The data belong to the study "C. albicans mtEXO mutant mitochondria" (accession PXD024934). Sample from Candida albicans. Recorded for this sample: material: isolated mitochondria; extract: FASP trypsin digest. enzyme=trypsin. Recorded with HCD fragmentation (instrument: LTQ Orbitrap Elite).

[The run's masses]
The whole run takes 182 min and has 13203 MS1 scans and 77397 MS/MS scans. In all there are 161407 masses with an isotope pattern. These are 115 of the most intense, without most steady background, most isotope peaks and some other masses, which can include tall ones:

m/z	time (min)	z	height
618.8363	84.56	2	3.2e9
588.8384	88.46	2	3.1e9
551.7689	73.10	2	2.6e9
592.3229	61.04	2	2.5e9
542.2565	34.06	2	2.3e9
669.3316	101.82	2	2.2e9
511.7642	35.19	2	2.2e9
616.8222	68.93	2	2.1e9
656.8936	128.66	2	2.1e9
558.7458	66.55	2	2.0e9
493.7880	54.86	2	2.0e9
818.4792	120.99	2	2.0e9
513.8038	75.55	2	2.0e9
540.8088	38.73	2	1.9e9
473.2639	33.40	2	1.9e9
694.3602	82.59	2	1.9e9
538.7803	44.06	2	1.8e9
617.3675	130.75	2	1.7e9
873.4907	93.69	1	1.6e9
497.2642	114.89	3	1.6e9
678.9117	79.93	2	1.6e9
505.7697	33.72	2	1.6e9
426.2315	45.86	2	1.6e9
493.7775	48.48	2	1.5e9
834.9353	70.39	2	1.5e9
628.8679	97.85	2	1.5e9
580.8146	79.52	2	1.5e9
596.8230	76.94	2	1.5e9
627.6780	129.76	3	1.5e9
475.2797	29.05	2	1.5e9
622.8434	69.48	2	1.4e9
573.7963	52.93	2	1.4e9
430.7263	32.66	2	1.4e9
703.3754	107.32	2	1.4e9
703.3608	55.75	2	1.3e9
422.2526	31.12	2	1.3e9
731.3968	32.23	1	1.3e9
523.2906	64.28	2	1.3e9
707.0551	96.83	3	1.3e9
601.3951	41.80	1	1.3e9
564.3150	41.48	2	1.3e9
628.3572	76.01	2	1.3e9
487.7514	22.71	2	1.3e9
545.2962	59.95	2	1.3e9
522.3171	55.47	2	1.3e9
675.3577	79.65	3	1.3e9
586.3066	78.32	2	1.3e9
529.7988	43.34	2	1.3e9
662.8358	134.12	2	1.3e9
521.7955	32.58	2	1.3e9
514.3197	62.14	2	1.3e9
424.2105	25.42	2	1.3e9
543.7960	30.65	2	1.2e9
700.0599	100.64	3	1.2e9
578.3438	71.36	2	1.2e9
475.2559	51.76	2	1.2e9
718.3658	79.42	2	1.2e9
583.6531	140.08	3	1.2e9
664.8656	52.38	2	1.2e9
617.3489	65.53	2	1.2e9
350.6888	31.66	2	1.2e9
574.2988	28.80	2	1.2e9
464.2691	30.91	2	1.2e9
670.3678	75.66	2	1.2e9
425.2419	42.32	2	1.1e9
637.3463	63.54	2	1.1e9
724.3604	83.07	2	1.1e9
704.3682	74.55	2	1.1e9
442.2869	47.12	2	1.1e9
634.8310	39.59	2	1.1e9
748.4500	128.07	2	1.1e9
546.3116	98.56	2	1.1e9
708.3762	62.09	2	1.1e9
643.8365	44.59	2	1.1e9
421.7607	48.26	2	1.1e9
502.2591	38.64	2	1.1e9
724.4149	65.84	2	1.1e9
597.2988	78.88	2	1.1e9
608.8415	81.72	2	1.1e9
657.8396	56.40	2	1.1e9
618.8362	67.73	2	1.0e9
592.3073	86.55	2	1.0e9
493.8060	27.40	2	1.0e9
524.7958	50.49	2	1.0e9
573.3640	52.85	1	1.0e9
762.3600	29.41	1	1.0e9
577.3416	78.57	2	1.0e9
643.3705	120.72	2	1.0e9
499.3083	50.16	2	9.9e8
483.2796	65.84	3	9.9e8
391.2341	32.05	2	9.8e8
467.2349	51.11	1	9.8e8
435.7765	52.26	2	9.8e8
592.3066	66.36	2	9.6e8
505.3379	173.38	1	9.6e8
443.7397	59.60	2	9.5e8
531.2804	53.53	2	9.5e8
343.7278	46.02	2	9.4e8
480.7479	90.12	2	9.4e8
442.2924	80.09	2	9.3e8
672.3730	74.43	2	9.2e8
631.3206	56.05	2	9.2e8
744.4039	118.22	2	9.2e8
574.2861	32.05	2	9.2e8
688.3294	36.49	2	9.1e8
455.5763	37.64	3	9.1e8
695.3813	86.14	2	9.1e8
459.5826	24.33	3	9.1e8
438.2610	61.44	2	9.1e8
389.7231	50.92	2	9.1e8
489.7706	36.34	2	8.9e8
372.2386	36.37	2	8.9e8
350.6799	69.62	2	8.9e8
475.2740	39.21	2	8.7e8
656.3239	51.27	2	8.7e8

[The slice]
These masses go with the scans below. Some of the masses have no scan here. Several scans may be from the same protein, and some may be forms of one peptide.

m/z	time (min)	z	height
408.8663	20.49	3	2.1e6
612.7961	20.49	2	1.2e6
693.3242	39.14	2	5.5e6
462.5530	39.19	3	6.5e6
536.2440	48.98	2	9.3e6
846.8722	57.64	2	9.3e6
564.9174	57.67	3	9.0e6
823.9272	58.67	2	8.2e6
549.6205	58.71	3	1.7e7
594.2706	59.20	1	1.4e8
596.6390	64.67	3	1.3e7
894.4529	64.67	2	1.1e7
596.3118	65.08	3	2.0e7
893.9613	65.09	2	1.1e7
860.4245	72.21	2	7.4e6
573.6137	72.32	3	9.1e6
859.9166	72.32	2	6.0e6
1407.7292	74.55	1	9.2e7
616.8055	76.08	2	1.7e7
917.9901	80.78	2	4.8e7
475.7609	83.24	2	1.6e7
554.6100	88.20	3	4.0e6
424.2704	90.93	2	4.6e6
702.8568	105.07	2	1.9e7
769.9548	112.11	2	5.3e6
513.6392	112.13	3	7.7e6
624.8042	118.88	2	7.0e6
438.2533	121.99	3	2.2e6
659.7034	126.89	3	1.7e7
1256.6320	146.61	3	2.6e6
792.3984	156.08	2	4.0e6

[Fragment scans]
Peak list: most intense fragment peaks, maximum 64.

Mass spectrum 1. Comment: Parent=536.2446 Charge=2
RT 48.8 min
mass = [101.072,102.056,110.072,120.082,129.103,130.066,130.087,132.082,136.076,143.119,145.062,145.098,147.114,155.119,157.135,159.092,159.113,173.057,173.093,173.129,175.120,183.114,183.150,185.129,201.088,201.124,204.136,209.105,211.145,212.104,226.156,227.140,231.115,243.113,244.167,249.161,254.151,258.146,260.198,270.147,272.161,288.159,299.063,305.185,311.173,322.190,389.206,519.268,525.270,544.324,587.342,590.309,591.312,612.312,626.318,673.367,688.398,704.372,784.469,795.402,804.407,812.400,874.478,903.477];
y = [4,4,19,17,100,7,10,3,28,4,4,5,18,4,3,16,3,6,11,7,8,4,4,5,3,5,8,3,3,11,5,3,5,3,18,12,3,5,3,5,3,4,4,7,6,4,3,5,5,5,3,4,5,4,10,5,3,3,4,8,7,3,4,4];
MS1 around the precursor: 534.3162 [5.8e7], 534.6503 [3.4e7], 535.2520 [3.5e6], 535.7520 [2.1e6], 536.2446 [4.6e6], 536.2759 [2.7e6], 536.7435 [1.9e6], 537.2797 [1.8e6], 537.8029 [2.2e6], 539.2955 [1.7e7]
Fragment assignments: {"y1-H2O": 129.103, "y1-NH3": 130.087, "imm Y": 136.076, "a2": 145.062, "y1": 147.114, "imm W": 159.092, "b2": 173.057, "y2": 204.136, "y3-NH3": 288.159, "y3": 305.185, "y5": 525.270, "y6": 626.318, "y7": 812.400}
Suggested sequence: DGSWTGYTGK (confidence 99%)

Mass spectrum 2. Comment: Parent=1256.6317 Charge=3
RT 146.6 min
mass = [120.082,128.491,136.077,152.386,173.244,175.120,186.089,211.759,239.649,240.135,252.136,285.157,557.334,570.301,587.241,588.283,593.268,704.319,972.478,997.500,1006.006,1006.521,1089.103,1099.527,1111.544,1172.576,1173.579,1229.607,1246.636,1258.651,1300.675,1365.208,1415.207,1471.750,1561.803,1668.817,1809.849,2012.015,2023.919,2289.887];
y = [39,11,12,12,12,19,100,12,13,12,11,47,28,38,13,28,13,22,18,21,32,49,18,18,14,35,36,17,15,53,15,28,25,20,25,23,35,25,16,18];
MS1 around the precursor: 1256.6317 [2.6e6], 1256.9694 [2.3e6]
Fragment assignments: {"imm F": 120.082, "imm Y": 136.077, "b2": 186.089, "b3": 285.157, "y5": 570.301, "y18-H2O 2+": 997.500, "y18 2+": 1006.521, "y20 2+": 1099.527, "y22 2+": 1229.607, "y25 2+": 1365.208, "y30 2+": 1668.817, "y18": 2012.015}
Suggested sequence: ANVFTNYQTGTILFGEPATN[Deamidated]AQHSFFQLVHQGTK (confidence 35%); ANVFTNYQTGTILFGEPATNAQ[Deamidated]HSFFQLVHQGTK (confidence 10%); ANVFTNYQTGTILFGEPATNAQHSFFQ[Deamidated]LVHQGTK (confidence 5%)

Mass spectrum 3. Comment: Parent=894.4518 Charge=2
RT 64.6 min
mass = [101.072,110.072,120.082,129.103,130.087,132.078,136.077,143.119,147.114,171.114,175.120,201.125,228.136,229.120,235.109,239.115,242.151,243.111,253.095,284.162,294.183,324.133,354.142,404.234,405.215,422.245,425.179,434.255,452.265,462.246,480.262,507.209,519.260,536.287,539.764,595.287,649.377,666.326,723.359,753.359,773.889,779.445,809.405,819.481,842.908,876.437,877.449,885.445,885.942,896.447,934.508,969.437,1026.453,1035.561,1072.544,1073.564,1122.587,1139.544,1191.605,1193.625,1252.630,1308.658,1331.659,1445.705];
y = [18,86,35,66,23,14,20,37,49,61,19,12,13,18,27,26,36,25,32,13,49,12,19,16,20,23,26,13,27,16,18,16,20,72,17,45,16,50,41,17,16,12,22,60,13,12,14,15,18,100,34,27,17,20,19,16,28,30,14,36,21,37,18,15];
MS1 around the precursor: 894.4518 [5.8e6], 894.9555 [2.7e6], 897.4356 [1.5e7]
Fragment assignments: {"imm Q": 101.072, "imm H": 110.072, "imm F": 120.082, "y1-H2O": 129.103, "y1-NH3": 130.087, "a2": 143.119, "y1": 147.114, "b2": 171.114, "internal IN": 228.136, "internal TH": 239.115, "b3": 242.151, "internal NQ": 243.111, "internal HD": 253.095, "y2": 294.183, "internal HDA": 324.133, "internal THD": 354.142, "y3-H2O": 404.234, "y3-NH3": 405.215, "y3": 422.245, "internal ATHD": 425.179, "a5": 452.265, "b5-H2O": 462.246, "b5": 480.262, "y4-NH3": 519.260, "y4": 536.287, "b6": 595.287, "y5": 649.377, "b7": 666.326, "y13 2+": 723.359, "b8": 753.359, "y14 2+": 773.889, "y15 2+": 809.405, "y7": 819.481, "parent-H2O 2+": 885.445, "parent-NH3 2+": 885.942, "y8": 934.508, "b10": 969.437, "b11": 1026.453, "y9": 1035.561, "y10": 1122.587, "b12": 1139.544, "y11": 1193.625, "b13": 1252.630, "y12": 1308.658, "y13": 1445.705}
Suggested sequence: AVATHDASTN[Deamidated]GLINQFK (confidence 99%)

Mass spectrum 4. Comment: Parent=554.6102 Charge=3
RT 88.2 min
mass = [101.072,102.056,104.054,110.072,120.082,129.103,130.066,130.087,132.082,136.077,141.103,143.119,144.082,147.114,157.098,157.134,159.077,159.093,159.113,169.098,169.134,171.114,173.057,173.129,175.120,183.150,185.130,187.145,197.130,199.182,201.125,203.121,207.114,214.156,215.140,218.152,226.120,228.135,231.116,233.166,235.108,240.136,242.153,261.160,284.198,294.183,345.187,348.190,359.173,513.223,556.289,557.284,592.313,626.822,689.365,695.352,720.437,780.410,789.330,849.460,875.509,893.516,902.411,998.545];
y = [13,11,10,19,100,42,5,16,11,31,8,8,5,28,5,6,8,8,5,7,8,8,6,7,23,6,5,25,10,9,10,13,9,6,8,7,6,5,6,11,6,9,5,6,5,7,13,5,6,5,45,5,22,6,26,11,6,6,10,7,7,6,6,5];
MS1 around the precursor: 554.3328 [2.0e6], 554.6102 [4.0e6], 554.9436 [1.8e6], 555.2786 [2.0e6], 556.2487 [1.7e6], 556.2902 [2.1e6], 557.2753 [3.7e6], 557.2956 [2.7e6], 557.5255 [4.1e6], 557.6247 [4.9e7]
Fragment assignments: {"imm E": 102.056, "imm H": 110.072, "imm F": 120.082, "y1-H2O": 129.103, "y1-NH3": 130.087, "y1": 147.114, "y6 2+": 345.187, "y3": 348.190, "internal PFN": 359.173, "b4": 513.223, "y5": 592.313, "y6": 689.365, "b6": 789.330}
Suggested sequence: FNNHFELAPPFNSK (confidence 99%)

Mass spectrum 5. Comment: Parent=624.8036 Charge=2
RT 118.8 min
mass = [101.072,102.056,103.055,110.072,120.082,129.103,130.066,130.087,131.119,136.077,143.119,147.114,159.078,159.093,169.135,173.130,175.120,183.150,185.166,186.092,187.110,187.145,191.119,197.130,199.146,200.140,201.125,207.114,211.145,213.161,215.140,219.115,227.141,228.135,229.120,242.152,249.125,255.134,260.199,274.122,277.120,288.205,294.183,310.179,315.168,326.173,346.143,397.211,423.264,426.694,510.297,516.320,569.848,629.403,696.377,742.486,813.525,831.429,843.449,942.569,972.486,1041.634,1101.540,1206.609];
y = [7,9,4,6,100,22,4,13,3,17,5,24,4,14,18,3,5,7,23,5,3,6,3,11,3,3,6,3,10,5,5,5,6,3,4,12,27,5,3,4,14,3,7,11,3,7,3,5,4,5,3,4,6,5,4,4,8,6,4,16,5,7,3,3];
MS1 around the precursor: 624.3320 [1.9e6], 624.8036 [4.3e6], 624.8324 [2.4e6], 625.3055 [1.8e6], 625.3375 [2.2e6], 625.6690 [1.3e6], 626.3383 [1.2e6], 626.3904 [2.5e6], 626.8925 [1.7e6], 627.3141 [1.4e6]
Fragment assignments: {"imm E": 102.056, "imm F": 120.082, "y1-H2O": 129.103, "y1-NH3": 130.087, "imm Y": 136.077, "y1": 147.114, "imm W": 159.093, "a2": 249.125, "internal SW": 274.122, "b2": 277.120, "y2": 310.179, "y3": 423.264, "y5": 696.377, "y6": 843.449, "y7": 972.486, "y8": 1101.540}
Suggested sequence: FEEFSWIYK (confidence 99%)

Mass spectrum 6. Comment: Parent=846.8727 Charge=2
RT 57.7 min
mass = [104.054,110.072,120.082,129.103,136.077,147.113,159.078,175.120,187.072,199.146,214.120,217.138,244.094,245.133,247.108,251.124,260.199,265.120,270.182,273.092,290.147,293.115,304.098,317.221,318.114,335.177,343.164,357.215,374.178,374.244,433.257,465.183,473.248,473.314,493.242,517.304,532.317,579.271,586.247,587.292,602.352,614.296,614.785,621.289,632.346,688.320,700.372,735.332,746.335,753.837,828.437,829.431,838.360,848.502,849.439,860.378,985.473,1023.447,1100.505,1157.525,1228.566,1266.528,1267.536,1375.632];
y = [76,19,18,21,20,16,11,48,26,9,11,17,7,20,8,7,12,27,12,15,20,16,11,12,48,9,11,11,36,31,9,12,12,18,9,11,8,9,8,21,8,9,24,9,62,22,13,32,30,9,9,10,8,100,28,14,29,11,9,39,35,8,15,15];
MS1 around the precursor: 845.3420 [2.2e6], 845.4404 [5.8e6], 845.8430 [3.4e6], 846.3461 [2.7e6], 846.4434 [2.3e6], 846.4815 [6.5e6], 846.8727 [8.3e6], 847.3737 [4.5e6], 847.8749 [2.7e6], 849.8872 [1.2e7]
Fragment assignments: {"imm M": 104.054, "imm H": 110.072, "imm F": 120.082, "a2": 159.078, "y1": 175.120, "b2": 187.072, "internal AGD": 244.094, "y2": 290.147, "b3": 318.114, "b4": 465.183, "y8 2+": 493.242, "y10 2+": 579.271, "y11 2+": 614.785, "y5": 621.289, "y12 2+": 688.320, "y6": 735.332, "y13 2+": 753.837, "parent-NH3 2+": 838.360, "y8": 985.473, "y9": 1100.505, "y10": 1157.525, "y11": 1228.566, "y12": 1375.632}
Suggested sequence: DAMFAGDHINTTEDR (confidence 99%)
Further peaks fit a co-eluting peptide: EYMGDAYNPTDEER/2 at m/z 845.34, with b2 293.115, y6 746.335, y7 860.378, y8 1023.447, y11 1266.528

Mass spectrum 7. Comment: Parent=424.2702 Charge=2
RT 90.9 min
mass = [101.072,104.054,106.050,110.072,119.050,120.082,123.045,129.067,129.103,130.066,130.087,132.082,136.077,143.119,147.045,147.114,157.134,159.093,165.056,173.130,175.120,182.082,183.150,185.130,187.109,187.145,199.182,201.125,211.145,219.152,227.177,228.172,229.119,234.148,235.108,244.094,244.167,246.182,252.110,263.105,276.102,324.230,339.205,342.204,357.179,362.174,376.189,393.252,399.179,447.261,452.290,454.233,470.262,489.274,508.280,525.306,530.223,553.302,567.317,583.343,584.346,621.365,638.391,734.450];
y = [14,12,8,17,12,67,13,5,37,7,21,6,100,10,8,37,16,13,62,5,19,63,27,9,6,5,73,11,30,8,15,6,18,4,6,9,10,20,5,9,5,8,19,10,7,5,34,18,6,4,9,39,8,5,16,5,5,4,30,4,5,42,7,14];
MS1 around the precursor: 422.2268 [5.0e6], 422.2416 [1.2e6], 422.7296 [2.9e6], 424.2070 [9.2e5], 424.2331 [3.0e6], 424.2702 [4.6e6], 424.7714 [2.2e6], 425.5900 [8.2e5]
Fragment assignments: {"imm F": 120.082, "y1-H2O": 129.103, "y1-NH3": 130.087, "y1": 147.114, "a2": 199.182, "b2": 227.177, "y2-H2O": 228.172, "y2": 246.182, "internal IID": 342.204, "internal DFV": 362.174, "internal IDF": 376.189, "y3": 393.252, "internal IIDF": 489.274, "y4": 508.280, "b5-H2O": 584.346, "y5": 621.365, "y6": 734.450}
Suggested sequence: IIIDFVK (confidence 99%)

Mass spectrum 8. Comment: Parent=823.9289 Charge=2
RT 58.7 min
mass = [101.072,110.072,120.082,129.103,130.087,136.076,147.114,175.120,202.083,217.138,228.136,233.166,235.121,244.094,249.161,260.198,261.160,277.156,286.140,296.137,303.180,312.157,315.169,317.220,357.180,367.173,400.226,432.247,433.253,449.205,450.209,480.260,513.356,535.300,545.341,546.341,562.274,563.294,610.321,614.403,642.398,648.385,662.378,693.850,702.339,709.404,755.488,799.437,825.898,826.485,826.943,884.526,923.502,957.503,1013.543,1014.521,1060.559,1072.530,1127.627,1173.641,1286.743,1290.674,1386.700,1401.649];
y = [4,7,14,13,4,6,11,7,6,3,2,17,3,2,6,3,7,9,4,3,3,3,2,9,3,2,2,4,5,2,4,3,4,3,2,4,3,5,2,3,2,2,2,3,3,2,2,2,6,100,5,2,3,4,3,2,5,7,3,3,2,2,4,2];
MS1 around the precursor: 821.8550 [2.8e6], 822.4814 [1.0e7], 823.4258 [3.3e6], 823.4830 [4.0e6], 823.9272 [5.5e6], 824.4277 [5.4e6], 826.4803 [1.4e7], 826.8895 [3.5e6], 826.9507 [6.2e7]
Fragment assignments: {"imm H": 110.072, "imm F": 120.082, "y1-H2O": 129.103, "y1-NH3": 130.087, "y1": 147.114, "a2": 233.166, "y2": 260.198, "b2": 261.160, "internal IDG": 286.140, "internal GTH": 296.137, "internal ISN": 315.169, "y7 2+": 400.226, "y6": 662.378, "y13 2+": 693.850, "y7": 799.437, "y9": 957.503, "y10": 1072.530, "y13": 1386.700}
Suggested sequence: FISNIDGTHTAETLK (confidence 99%)

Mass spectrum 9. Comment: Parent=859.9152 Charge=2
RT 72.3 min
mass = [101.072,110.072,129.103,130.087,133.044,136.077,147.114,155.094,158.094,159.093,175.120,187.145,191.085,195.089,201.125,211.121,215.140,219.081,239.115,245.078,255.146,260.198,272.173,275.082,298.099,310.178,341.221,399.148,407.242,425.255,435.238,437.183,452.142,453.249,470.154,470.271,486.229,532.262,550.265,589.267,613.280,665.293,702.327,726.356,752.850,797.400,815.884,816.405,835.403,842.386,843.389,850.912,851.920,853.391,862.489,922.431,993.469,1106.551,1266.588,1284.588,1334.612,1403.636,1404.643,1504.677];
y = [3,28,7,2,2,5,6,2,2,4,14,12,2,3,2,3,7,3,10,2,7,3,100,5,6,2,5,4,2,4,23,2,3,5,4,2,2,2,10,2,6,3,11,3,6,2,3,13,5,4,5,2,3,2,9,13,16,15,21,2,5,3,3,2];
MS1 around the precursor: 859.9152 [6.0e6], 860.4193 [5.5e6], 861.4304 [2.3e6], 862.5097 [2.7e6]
Fragment assignments: {"imm H": 110.072, "imm C(cam)": 133.044, "imm Y": 136.077, "y1-NH3": 158.094, "y1": 175.120, "a2": 187.145, "internal TH-CO": 211.121, "b2": 215.140, "internal TH": 239.115, "y2-NH3": 255.146, "y2": 272.173, "internal HC[Carbamidomethyl]": 298.099, "internal THC[Carbamidomethyl]": 399.148, "a4": 425.255, "y3": 435.238, "b4": 453.249, "y4": 550.265, "b5": 613.280, "y5": 665.293, "y12 2+": 702.327, "y13 2+": 752.850, "b7": 797.400, "y7": 835.403, "parent-H2O 2+": 850.912, "y8": 922.431, "y9": 993.469, "y10": 1106.551, "y11": 1266.588, "b12": 1284.588, "y12": 1403.636, "y12 13C": 1404.643}
Suggested sequence: TLTHC[Carbamidomethyl]LASGLDDYPR (confidence 99%)

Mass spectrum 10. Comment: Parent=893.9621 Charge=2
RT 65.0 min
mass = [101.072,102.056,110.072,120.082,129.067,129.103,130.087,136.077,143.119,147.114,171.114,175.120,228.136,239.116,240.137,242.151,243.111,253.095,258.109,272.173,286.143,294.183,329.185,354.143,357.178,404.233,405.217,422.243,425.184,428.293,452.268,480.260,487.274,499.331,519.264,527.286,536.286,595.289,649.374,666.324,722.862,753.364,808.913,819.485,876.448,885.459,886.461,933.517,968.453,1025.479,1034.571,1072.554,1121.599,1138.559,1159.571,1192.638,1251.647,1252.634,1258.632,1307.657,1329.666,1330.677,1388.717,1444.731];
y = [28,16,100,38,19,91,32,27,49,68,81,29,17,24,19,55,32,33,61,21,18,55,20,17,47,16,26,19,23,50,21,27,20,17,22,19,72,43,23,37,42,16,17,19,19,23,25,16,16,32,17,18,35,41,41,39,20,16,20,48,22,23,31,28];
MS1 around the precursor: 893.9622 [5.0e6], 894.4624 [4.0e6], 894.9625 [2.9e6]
Compared with scan 3, the neutral mass is about 0.98 Da lighter. Shared peaks include scan 3's b7, b8, y1, y2, y3, y4, y5 and y7. Moved by the same mass: scan 3's b10 to 968.453, b11 to 1025.479, b12 to 1138.559, b13 to 1251.647, y8 to 933.517.
Fragment assignments: {"imm Q": 101.072, "imm H": 110.072, "imm F": 120.082, "y1-H2O": 129.103, "y1-NH3": 130.087, "a2": 143.119, "y1": 147.114, "b2": 171.114, "internal IN": 228.136, "internal TH": 239.116, "b3": 242.151, "internal NQ": 243.111, "internal HD": 253.095, "y2": 294.183, "internal THD": 354.143, "y3-H2O": 404.233, "y3-NH3": 405.217, "y3": 422.243, "internal ATHD": 425.184, "a5": 452.268, "b5": 480.260, "y4-NH3": 519.264, "y4": 536.286, "b6": 595.289, "y5": 649.374, "b7": 666.324, "y13 2+": 722.862, "b8": 753.364, "y15 2+": 808.913, "y7": 819.485, "parent-NH3 2+": 885.459, "y8": 933.517, "b10": 968.453, "b11": 1025.479, "y9": 1034.571, "y10": 1121.599, "b12": 1138.559, "y11": 1192.638, "b13": 1251.647, "y12": 1307.657, "y13": 1444.731}
Suggested sequence: AVATHDASTNGLINQFK (confidence 99%)

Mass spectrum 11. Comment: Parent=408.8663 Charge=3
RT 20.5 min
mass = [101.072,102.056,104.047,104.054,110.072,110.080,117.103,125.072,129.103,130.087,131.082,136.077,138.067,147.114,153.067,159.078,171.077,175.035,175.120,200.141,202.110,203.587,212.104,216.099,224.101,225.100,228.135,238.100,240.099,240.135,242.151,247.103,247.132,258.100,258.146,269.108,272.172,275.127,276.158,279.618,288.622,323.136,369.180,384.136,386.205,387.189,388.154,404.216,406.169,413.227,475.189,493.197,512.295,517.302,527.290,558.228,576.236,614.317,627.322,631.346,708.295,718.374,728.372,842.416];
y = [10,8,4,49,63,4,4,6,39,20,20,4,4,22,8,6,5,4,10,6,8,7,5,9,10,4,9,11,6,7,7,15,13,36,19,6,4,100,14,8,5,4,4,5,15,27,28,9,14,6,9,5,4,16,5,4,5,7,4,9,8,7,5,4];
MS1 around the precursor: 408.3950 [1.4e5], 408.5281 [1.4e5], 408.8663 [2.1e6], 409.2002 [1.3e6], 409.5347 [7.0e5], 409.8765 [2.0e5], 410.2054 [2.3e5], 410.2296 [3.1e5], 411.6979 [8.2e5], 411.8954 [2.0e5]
Fragment assignments: {"imm Q": 101.072, "imm E": 102.056, "imm M": 104.054, "imm H": 110.072, "y1-H2O": 129.103, "y1-NH3": 130.087, "b2 2+": 138.067, "y1": 147.114, "internal NL-CO": 200.141, "b3 2+": 203.587, "internal TN": 216.099, "internal NL": 228.135, "b4-H2O 2+": 238.100, "internal LQ": 242.151, "b4 2+": 247.103, "a2": 247.132, "y2-H2O": 258.146, "internal HM": 269.108, "b2": 275.127, "y2": 276.158, "b5-H2O 2+": 288.622, "y3-H2O": 386.205, "y3-NH3": 387.189, "b3-H2O": 388.154, "y3": 404.216, "b3": 406.169, "b4-H2O": 475.189, "b4": 493.197, "y4": 517.302, "b5-H2O": 576.236, "y5-NH3": 614.317, "y5": 631.346, "b6": 708.295}
Suggested sequence: HHMSTNLQEK (confidence 99%)

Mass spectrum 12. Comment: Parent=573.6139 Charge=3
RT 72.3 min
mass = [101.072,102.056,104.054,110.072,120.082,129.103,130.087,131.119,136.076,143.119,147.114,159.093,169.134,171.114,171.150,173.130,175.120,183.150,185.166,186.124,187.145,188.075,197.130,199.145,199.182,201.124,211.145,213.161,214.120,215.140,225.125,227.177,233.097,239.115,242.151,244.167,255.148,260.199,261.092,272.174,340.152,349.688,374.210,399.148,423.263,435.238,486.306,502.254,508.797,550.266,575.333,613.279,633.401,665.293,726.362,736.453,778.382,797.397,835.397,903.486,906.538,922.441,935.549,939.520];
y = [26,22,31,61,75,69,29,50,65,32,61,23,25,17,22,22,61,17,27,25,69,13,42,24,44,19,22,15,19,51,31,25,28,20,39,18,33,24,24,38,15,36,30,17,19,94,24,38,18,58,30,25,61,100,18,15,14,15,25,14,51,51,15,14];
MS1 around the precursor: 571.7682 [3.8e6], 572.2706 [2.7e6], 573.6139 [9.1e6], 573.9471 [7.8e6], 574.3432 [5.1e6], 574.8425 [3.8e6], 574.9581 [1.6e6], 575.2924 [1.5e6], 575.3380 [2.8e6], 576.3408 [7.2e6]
Same neutral mass as scan 9, at another charge and at about the same time. Recurring here: that scan's b5, b7, y1, y2, y3, y4, y5 and y7.
Fragment assignments: {"imm H": 110.072, "imm Y": 136.076, "y1": 175.120, "a2": 187.145, "b2-H2O": 197.130, "b2": 215.140, "y2-NH3": 255.148, "y2": 272.174, "internal THC[Carbamidomethyl]": 399.148, "y3": 435.238, "y4": 550.266, "b5": 613.279, "y5": 665.293, "b6": 726.362, "y6": 778.382, "b7": 797.397, "y7": 835.397}
Suggested sequence: TLTHC[Carbamidomethyl]LASGLDDYPR (confidence 99%)

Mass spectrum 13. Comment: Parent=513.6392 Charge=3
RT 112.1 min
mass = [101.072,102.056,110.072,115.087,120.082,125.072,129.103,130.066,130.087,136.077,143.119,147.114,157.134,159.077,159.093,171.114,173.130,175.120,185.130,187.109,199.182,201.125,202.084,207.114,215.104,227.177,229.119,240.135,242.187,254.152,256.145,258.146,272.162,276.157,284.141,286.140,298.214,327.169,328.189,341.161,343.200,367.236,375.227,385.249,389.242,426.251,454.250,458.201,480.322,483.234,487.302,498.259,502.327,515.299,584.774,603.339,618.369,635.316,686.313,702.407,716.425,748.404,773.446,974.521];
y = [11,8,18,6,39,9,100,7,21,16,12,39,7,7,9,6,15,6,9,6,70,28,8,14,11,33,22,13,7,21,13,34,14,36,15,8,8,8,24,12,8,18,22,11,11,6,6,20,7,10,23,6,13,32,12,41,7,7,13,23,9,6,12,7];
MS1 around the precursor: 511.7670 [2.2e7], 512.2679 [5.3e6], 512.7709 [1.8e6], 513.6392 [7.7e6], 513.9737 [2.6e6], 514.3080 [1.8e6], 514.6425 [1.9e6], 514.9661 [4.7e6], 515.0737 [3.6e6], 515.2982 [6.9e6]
Fragment assignments: {"imm Q": 101.072, "imm E": 102.056, "y1-H2O": 129.103, "y1-NH3": 130.087, "y1": 147.114, "imm W": 159.093, "b2": 242.187, "y2-H2O": 258.146, "y2": 276.157, "y3": 389.242, "y4": 502.327, "y6": 716.425}
Suggested sequence: LKPWGLQDVLIEK (confidence 99%)

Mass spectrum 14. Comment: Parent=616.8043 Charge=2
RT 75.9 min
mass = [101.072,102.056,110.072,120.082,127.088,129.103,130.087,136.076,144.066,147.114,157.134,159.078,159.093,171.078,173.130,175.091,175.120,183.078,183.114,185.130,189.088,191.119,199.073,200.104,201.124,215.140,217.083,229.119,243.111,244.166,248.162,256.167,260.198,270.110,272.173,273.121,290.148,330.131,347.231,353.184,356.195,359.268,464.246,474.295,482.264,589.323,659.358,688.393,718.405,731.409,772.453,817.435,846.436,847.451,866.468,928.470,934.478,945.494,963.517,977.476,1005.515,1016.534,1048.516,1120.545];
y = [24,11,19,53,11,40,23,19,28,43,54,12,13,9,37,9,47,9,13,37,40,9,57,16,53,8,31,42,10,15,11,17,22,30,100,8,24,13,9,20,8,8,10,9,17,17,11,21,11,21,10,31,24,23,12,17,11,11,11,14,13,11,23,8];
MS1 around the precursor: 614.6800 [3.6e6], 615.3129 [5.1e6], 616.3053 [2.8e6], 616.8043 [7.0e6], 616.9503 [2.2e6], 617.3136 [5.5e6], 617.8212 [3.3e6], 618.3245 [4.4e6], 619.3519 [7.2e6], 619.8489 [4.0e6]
Fragment assignments: {"imm Q": 101.072, "imm E": 102.056, "y1-H2O": 129.103, "y1-NH3": 130.087, "y1": 147.114, "a2": 189.088, "b2-H2O": 199.073, "b2": 217.083, "y2": 260.198, "b3-H2O": 270.110, "internal VDD": 330.131, "y3": 359.268, "y8-H2O 2+": 464.246, "y4": 474.295, "y5": 589.323, "y6": 688.393, "y7": 817.435, "y8-NH3": 928.470, "y8": 945.494, "y9": 1016.534}
Suggested sequence: DTAQEVDDVLK (confidence 99%)
Further peaks fit a co-eluting peptide: LDASEIEEVTK/2 at m/z 617.32, with b2 229.119, y2 248.162, y3 347.231, y6 718.405, y7 847.451, y8 934.478, y9 1005.515, y10 1120.545

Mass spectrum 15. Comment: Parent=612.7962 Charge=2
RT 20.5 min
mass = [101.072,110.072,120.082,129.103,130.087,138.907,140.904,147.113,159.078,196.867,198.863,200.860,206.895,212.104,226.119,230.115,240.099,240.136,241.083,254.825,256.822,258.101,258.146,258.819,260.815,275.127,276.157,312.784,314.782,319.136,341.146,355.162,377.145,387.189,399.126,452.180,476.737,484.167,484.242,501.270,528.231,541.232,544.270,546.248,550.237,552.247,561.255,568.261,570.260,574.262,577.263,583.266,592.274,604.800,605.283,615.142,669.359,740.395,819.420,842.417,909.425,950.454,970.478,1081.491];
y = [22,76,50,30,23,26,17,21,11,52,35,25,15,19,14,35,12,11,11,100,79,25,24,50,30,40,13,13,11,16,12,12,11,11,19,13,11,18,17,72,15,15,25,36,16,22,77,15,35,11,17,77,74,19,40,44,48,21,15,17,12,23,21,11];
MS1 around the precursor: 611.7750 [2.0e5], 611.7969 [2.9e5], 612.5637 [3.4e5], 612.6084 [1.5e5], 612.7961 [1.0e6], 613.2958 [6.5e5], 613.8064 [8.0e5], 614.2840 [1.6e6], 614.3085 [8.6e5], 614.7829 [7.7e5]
Same neutral mass as scan 11, at another charge and at about the same time. Shared peaks include that scan's b2, y1 and y2.
Fragment assignments: {"imm Q": 101.072, "imm H": 110.072, "y1-H2O": 129.103, "y1-NH3": 130.087, "y1": 147.113, "y2-H2O": 258.146, "b2": 275.127, "y2": 276.157, "y3-NH3": 387.189, "y9 2+": 544.270, "y7": 819.420, "y8": 950.454}
Suggested sequence: HHMSTNLQEK (confidence 90%)

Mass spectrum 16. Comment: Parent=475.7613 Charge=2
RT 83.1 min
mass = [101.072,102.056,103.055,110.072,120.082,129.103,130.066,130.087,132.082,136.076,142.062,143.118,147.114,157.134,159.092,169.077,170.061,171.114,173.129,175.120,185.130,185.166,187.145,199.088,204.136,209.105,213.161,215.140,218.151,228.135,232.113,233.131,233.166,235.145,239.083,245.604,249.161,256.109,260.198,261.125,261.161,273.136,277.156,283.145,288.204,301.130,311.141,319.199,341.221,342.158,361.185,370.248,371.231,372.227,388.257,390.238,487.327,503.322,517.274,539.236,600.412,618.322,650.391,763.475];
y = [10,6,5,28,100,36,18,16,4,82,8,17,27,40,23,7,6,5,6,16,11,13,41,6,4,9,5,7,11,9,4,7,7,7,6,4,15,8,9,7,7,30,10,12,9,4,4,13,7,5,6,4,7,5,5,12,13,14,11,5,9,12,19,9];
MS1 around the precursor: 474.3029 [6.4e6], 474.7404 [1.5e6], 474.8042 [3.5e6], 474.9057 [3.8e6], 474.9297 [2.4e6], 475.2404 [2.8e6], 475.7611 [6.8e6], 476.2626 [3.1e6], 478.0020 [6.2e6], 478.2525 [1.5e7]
Fragment assignments: {"imm F": 120.082, "y1-H2O": 129.103, "y1-NH3": 130.087, "y1": 147.114, "imm W": 159.092, "y2": 218.151, "a2": 273.136, "b2": 301.130, "y3": 319.199, "y4-H2O": 372.227, "y4": 390.238, "y5": 503.322, "y6": 650.391}
Suggested sequence: NWFLATAK (confidence 99%)
Further peaks fit a co-eluting peptide: ALYIVQLK/2 at m/z 474.30, with b2 185.130, y2 260.198, y3 388.257, y4 487.327, y5 600.412, y6 763.475

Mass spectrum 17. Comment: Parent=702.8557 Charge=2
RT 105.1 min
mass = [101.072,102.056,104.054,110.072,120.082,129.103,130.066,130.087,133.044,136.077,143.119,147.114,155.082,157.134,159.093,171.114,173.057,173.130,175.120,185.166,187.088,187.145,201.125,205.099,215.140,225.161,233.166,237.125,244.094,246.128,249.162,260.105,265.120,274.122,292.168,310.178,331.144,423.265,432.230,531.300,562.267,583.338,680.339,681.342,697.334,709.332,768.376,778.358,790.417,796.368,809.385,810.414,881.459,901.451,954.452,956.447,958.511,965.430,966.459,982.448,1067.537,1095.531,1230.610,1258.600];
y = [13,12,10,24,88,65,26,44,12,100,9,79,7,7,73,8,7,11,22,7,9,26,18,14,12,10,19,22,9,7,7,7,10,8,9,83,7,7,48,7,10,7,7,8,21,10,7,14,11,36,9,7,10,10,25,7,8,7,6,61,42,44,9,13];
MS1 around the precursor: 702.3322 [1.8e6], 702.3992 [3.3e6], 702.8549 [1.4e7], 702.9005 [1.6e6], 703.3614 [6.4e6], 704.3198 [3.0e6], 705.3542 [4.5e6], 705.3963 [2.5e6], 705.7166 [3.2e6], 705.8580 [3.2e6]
Compared with scan 5, this peptide measures about 156.10 Da heavier. Recurring here: scan 5's y1, y2 and y3.
Fragment assignments: {"imm E": 102.056, "imm F": 120.082, "y1-H2O": 129.103, "y1-NH3": 130.087, "imm Y": 136.077, "y1": 147.114, "imm W": 159.093, "internal SW": 274.122, "y2-H2O": 292.168, "y2": 310.178, "y3": 423.265, "b4": 562.267, "a5": 681.342, "b5": 709.332, "a6": 768.376, "b6-H2O": 778.358, "b6": 796.368, "a7": 954.452, "b7-NH3": 965.430, "b7": 982.448, "a8": 1067.537, "b8": 1095.531, "a9": 1230.610, "b9": 1258.600}
Suggested sequence: RFEEFSWIYK (confidence 99%)

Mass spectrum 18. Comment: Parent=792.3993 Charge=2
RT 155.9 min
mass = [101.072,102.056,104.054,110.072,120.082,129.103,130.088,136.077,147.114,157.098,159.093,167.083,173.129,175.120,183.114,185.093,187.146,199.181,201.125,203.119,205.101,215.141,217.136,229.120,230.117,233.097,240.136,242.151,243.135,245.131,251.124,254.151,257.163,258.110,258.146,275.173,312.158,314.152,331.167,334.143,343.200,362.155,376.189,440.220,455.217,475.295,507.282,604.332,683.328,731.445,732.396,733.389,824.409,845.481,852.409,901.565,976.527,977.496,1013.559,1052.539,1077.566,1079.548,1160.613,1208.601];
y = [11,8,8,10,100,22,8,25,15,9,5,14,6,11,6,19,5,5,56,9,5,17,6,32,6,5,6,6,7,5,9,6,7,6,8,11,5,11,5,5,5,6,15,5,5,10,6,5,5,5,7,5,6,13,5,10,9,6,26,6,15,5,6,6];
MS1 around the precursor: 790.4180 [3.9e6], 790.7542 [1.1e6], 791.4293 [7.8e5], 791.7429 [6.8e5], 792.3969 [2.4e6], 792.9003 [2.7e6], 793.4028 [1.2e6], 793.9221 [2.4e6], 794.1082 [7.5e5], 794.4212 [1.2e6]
Fragment assignments: {"imm Q": 101.072, "imm E": 102.056, "imm M": 104.054, "imm F": 120.082, "y1-H2O": 129.103, "y1-NH3": 130.088, "y1": 147.114, "a2": 201.125, "internal MT-CO": 205.101, "internal ML-CO": 217.136, "b2": 229.120, "internal MT": 233.097, "internal LQ": 242.151, "internal ML": 245.131, "y2-H2O": 257.163, "internal QE": 258.110, "y2-NH3": 258.146, "y2": 275.173, "b3": 376.189, "y4": 475.295, "y5": 604.332, "y6": 732.396, "a7": 824.409, "y7": 845.481, "b7": 852.409, "y8": 976.527, "y9": 1077.566, "y10": 1208.601}
Suggested sequence: DIFMTMLQESIQK (confidence 99%)

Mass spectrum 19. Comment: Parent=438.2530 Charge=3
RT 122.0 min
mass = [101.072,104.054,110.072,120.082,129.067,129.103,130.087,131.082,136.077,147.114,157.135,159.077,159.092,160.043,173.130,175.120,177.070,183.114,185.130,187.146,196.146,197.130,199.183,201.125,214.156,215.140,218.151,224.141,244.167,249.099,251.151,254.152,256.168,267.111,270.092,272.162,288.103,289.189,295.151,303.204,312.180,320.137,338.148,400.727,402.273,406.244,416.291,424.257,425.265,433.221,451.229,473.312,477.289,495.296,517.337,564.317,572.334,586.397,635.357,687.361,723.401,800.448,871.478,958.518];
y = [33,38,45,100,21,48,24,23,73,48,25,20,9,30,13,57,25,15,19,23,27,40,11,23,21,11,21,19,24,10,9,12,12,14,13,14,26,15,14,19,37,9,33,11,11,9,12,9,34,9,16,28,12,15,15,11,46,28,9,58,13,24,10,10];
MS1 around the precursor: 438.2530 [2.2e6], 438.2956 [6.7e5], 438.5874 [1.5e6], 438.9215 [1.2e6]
Fragment assignments: {"a1": 101.072, "imm H": 110.072, "imm F": 120.082, "y1": 175.120, "a2": 214.156, "b2-H2O": 224.141, "internal LSA-H2O": 254.152, "internal LSA": 272.162, "y2-NH3": 295.151, "y2": 312.180, "y6 2+": 400.727, "b4-H2O": 424.257, "y3": 425.265, "b5-H2O": 495.296, "y4": 572.334, "y5": 687.361, "b7-H2O": 723.401, "y6": 800.448, "y7": 871.478, "y8": 958.518}
Suggested sequence: QLLSALDFLHR (confidence 99%)

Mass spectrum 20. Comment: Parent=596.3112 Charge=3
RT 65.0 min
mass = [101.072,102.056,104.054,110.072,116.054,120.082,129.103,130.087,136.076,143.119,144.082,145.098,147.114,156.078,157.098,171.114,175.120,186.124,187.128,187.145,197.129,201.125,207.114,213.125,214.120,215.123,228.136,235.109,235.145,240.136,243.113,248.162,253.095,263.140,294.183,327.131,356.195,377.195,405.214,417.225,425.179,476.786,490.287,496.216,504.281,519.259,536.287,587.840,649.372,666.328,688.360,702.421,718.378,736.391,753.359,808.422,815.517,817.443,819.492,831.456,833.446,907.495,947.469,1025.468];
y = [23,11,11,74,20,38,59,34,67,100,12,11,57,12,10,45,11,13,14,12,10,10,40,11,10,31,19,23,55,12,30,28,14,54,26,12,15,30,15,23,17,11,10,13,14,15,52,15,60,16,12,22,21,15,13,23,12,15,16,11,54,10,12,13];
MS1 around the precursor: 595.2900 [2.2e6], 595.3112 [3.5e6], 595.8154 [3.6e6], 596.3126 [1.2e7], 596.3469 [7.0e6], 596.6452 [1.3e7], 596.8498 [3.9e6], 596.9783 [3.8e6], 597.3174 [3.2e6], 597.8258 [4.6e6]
Same neutral mass as scan 10, at another charge and at about the same time. The peaks in common include that scan's b2, b7, b8, b11, y1, y2, y4 and y5.
Fragment assignments: {"imm Q": 101.072, "imm H": 110.072, "imm F": 120.082, "y1-H2O": 129.103, "y1-NH3": 130.087, "a2": 143.119, "y1": 147.114, "b2": 171.114, "y2": 294.183, "internal INQ": 356.195, "y3-NH3": 405.214, "internal ATHD": 425.179, "y4-NH3": 519.259, "y4": 536.287, "y5": 649.372, "b7": 666.328, "b8": 753.359, "b11": 1025.468}
Suggested sequence: AVATHDASTNGLINQFK (confidence 99%)

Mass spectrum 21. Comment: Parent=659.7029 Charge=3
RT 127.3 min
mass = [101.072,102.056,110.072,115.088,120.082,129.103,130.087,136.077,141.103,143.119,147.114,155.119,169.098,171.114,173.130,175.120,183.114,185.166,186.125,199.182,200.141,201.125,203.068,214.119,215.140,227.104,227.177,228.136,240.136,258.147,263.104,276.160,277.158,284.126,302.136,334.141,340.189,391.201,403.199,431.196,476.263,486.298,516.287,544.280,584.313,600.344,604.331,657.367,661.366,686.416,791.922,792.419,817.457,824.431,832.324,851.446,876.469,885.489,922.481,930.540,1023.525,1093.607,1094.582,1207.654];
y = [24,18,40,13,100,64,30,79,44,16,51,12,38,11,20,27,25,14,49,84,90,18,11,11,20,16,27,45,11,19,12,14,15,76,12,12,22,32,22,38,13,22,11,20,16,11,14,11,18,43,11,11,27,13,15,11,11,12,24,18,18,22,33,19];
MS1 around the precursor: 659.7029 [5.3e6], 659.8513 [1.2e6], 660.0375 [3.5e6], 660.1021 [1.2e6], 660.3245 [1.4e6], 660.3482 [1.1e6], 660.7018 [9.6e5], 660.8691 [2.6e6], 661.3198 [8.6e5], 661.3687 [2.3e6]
Fragment assignments: {"imm Q": 101.072, "imm E": 102.056, "imm H": 110.072, "imm F": 120.082, "y1-H2O": 129.103, "y1-NH3": 130.087, "y1": 147.114, "a2": 199.182, "b2": 227.177, "y2-H2O": 258.147, "y2": 276.160, "internal PAD": 284.126, "internal ADF": 334.141, "internal PIE": 340.189, "internal PADF": 431.196, "y4": 486.298, "internal PADFI": 544.280, "y16 3+": 584.313, "y5": 600.344, "y11 2+": 604.331, "b6": 657.367, "y14 2+": 791.922, "y14 2+ 13C": 792.419, "y7": 824.431, "y9": 1023.525, "y10": 1094.582, "y11": 1207.654}
Suggested sequence: LIPADFILAAQSHNPIEK (confidence 99%)

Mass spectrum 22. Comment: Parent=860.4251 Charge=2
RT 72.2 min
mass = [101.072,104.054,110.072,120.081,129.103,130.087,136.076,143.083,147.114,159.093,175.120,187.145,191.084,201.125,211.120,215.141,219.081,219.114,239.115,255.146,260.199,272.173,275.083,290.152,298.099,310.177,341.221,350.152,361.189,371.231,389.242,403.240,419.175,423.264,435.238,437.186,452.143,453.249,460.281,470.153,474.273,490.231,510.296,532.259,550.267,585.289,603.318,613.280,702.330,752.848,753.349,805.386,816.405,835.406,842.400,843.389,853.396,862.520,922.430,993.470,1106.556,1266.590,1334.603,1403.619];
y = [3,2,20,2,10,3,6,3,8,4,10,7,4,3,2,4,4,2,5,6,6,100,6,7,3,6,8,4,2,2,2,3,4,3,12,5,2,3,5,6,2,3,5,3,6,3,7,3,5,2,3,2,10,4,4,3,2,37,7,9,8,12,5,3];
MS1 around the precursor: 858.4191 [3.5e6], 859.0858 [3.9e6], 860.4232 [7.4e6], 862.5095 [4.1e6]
Fragment assignments: {"imm H": 110.072, "imm Y": 136.076, "y1": 175.120, "a2": 187.145, "internal TH-CO": 211.120, "b2": 215.141, "internal TH": 239.115, "y2-NH3": 255.146, "y2": 272.173, "internal HC[Carbamidomethyl]": 298.099, "y3": 435.238, "b4": 453.249, "y4-H2O": 532.259, "y4": 550.267, "b11 2+": 585.289, "b5": 613.280, "y12 2+": 702.330, "y13 2+": 752.848, "y13 2+ 13C": 753.349, "y7": 835.406, "y8": 922.430, "y9": 993.470, "y10": 1106.556, "y11": 1266.590}
Suggested sequence: TLTHC[Carbamidomethyl]LASGLDDYPR isolated at M+1 (confidence 90%)

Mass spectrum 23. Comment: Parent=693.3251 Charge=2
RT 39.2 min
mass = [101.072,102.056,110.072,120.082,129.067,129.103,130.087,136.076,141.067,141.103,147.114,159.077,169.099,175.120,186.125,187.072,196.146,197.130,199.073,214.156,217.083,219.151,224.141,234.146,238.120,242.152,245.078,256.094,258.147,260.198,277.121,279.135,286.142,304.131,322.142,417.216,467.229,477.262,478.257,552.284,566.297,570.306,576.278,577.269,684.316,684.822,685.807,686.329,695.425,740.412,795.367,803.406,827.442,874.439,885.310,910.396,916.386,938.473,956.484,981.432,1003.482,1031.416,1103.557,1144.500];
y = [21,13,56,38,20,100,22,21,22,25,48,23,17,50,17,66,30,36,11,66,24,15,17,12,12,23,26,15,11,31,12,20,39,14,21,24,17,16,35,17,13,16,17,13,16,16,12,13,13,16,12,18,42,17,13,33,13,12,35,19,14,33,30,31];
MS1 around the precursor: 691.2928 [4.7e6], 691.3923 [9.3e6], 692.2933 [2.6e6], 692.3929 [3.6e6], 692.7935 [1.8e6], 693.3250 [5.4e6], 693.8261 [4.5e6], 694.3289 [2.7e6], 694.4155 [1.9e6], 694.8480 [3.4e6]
Fragment assignments: {"a1": 101.072, "imm E": 102.056, "imm H": 110.072, "y1-H2O": 129.103, "y1-NH3": 130.087, "y1": 147.114, "a2": 214.156, "b2-H2O": 224.141, "b2": 242.152, "y2": 260.198, "parent-H2O 2+": 684.316, "parent-H2O 2+ 13C": 684.822, "y5": 686.329, "y7": 916.386, "y8": 1031.416, "y9": 1144.500}
Suggested sequence: QIIDDDEC[Carbamidomethyl]HIK (confidence 99%)

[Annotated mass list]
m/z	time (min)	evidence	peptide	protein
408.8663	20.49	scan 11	HHMSTNLQEK	CWH41
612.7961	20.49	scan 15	HHMSTNLQEK	CWH41
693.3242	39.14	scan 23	QIIDDDEC[Carbamidomethyl]HIK	CWH41
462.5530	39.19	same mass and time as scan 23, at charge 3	QIIDDDEC[Carbamidomethyl]HIK	CWH41
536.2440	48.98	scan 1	DGSWTGYTGK	PGI1
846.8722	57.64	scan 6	DAMFAGDHINTTEDR	PGI1
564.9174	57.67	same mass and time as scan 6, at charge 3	DAMFAGDHINTTEDR	PGI1
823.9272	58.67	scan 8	FISNIDGTHTAETLK	PGI1
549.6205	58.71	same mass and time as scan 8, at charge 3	FISNIDGTHTAETLK	PGI1
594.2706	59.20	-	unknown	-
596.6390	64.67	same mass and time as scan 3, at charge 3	AVATHDASTN[Deamidated]GLINQFK	PGI1
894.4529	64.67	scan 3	AVATHDASTN[Deamidated]GLINQFK	PGI1
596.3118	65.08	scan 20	AVATHDASTNGLINQFK	PGI1
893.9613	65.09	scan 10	AVATHDASTNGLINQFK	PGI1
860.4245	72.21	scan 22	TLTHC[Carbamidomethyl]LASGLDDYPR isolated at M+1	CWH41
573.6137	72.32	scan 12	TLTHC[Carbamidomethyl]LASGLDDYPR	CWH41
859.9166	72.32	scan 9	TLTHC[Carbamidomethyl]LASGLDDYPR	CWH41
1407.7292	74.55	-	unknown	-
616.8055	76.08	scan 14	DTAQEVDDVLK	PGI1
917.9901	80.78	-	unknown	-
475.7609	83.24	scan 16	NWFLATAK	PGI1
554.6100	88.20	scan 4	FNNHFELAPPFNSK	CWH41
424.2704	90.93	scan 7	IIIDFVK	CWH41
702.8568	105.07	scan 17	RFEEFSWIYK	PGI1
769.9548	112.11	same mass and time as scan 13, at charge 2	LKPWGLQDVLIEK	SKY1
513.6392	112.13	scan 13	LKPWGLQDVLIEK	SKY1
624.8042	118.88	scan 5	FEEFSWIYK	PGI1
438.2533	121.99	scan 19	QLLSALDFLHR	SKY1
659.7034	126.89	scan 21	LIPADFILAAQSHNPIEK	PGI1
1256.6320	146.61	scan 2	ANVFTNYQTGTILFGEPATN[Deamidated]AQHSFFQLVHQGTK (only a guess)	PGI1, if the peptide is right
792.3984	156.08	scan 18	DIFMTMLQESIQK	CWH41

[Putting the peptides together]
- Scans 1, 3, 5, 6, 8, 10, 14, 16, 17, 20 and 21: 9 peptides of Glucose-6-phosphate isomerase (PGI1, P83780). These scans cover residues 39-48, 86-100, 121-131, 142-151, 187-201, 231-238, 405-422 and 530-546 of its 550 residues. Scan 2 may belong here too.
- Scans 4, 7, 9, 11, 12, 15, 18, 22 and 23: 6 peptides of Mannosyl-oligosaccharide glucosidase (CWH41, A0A1D8PMH9). These scans cover residues 118-135, 261-273, 350-363, 584-598 and 760-769 of its 830 residues.
- Scans 13 and 19: 2 peptides of non-specific serine/threonine protein kinase (SKY1, A0A1D8PDS9). These scans cover residues 374-384 and 749-761 of its 882 residues.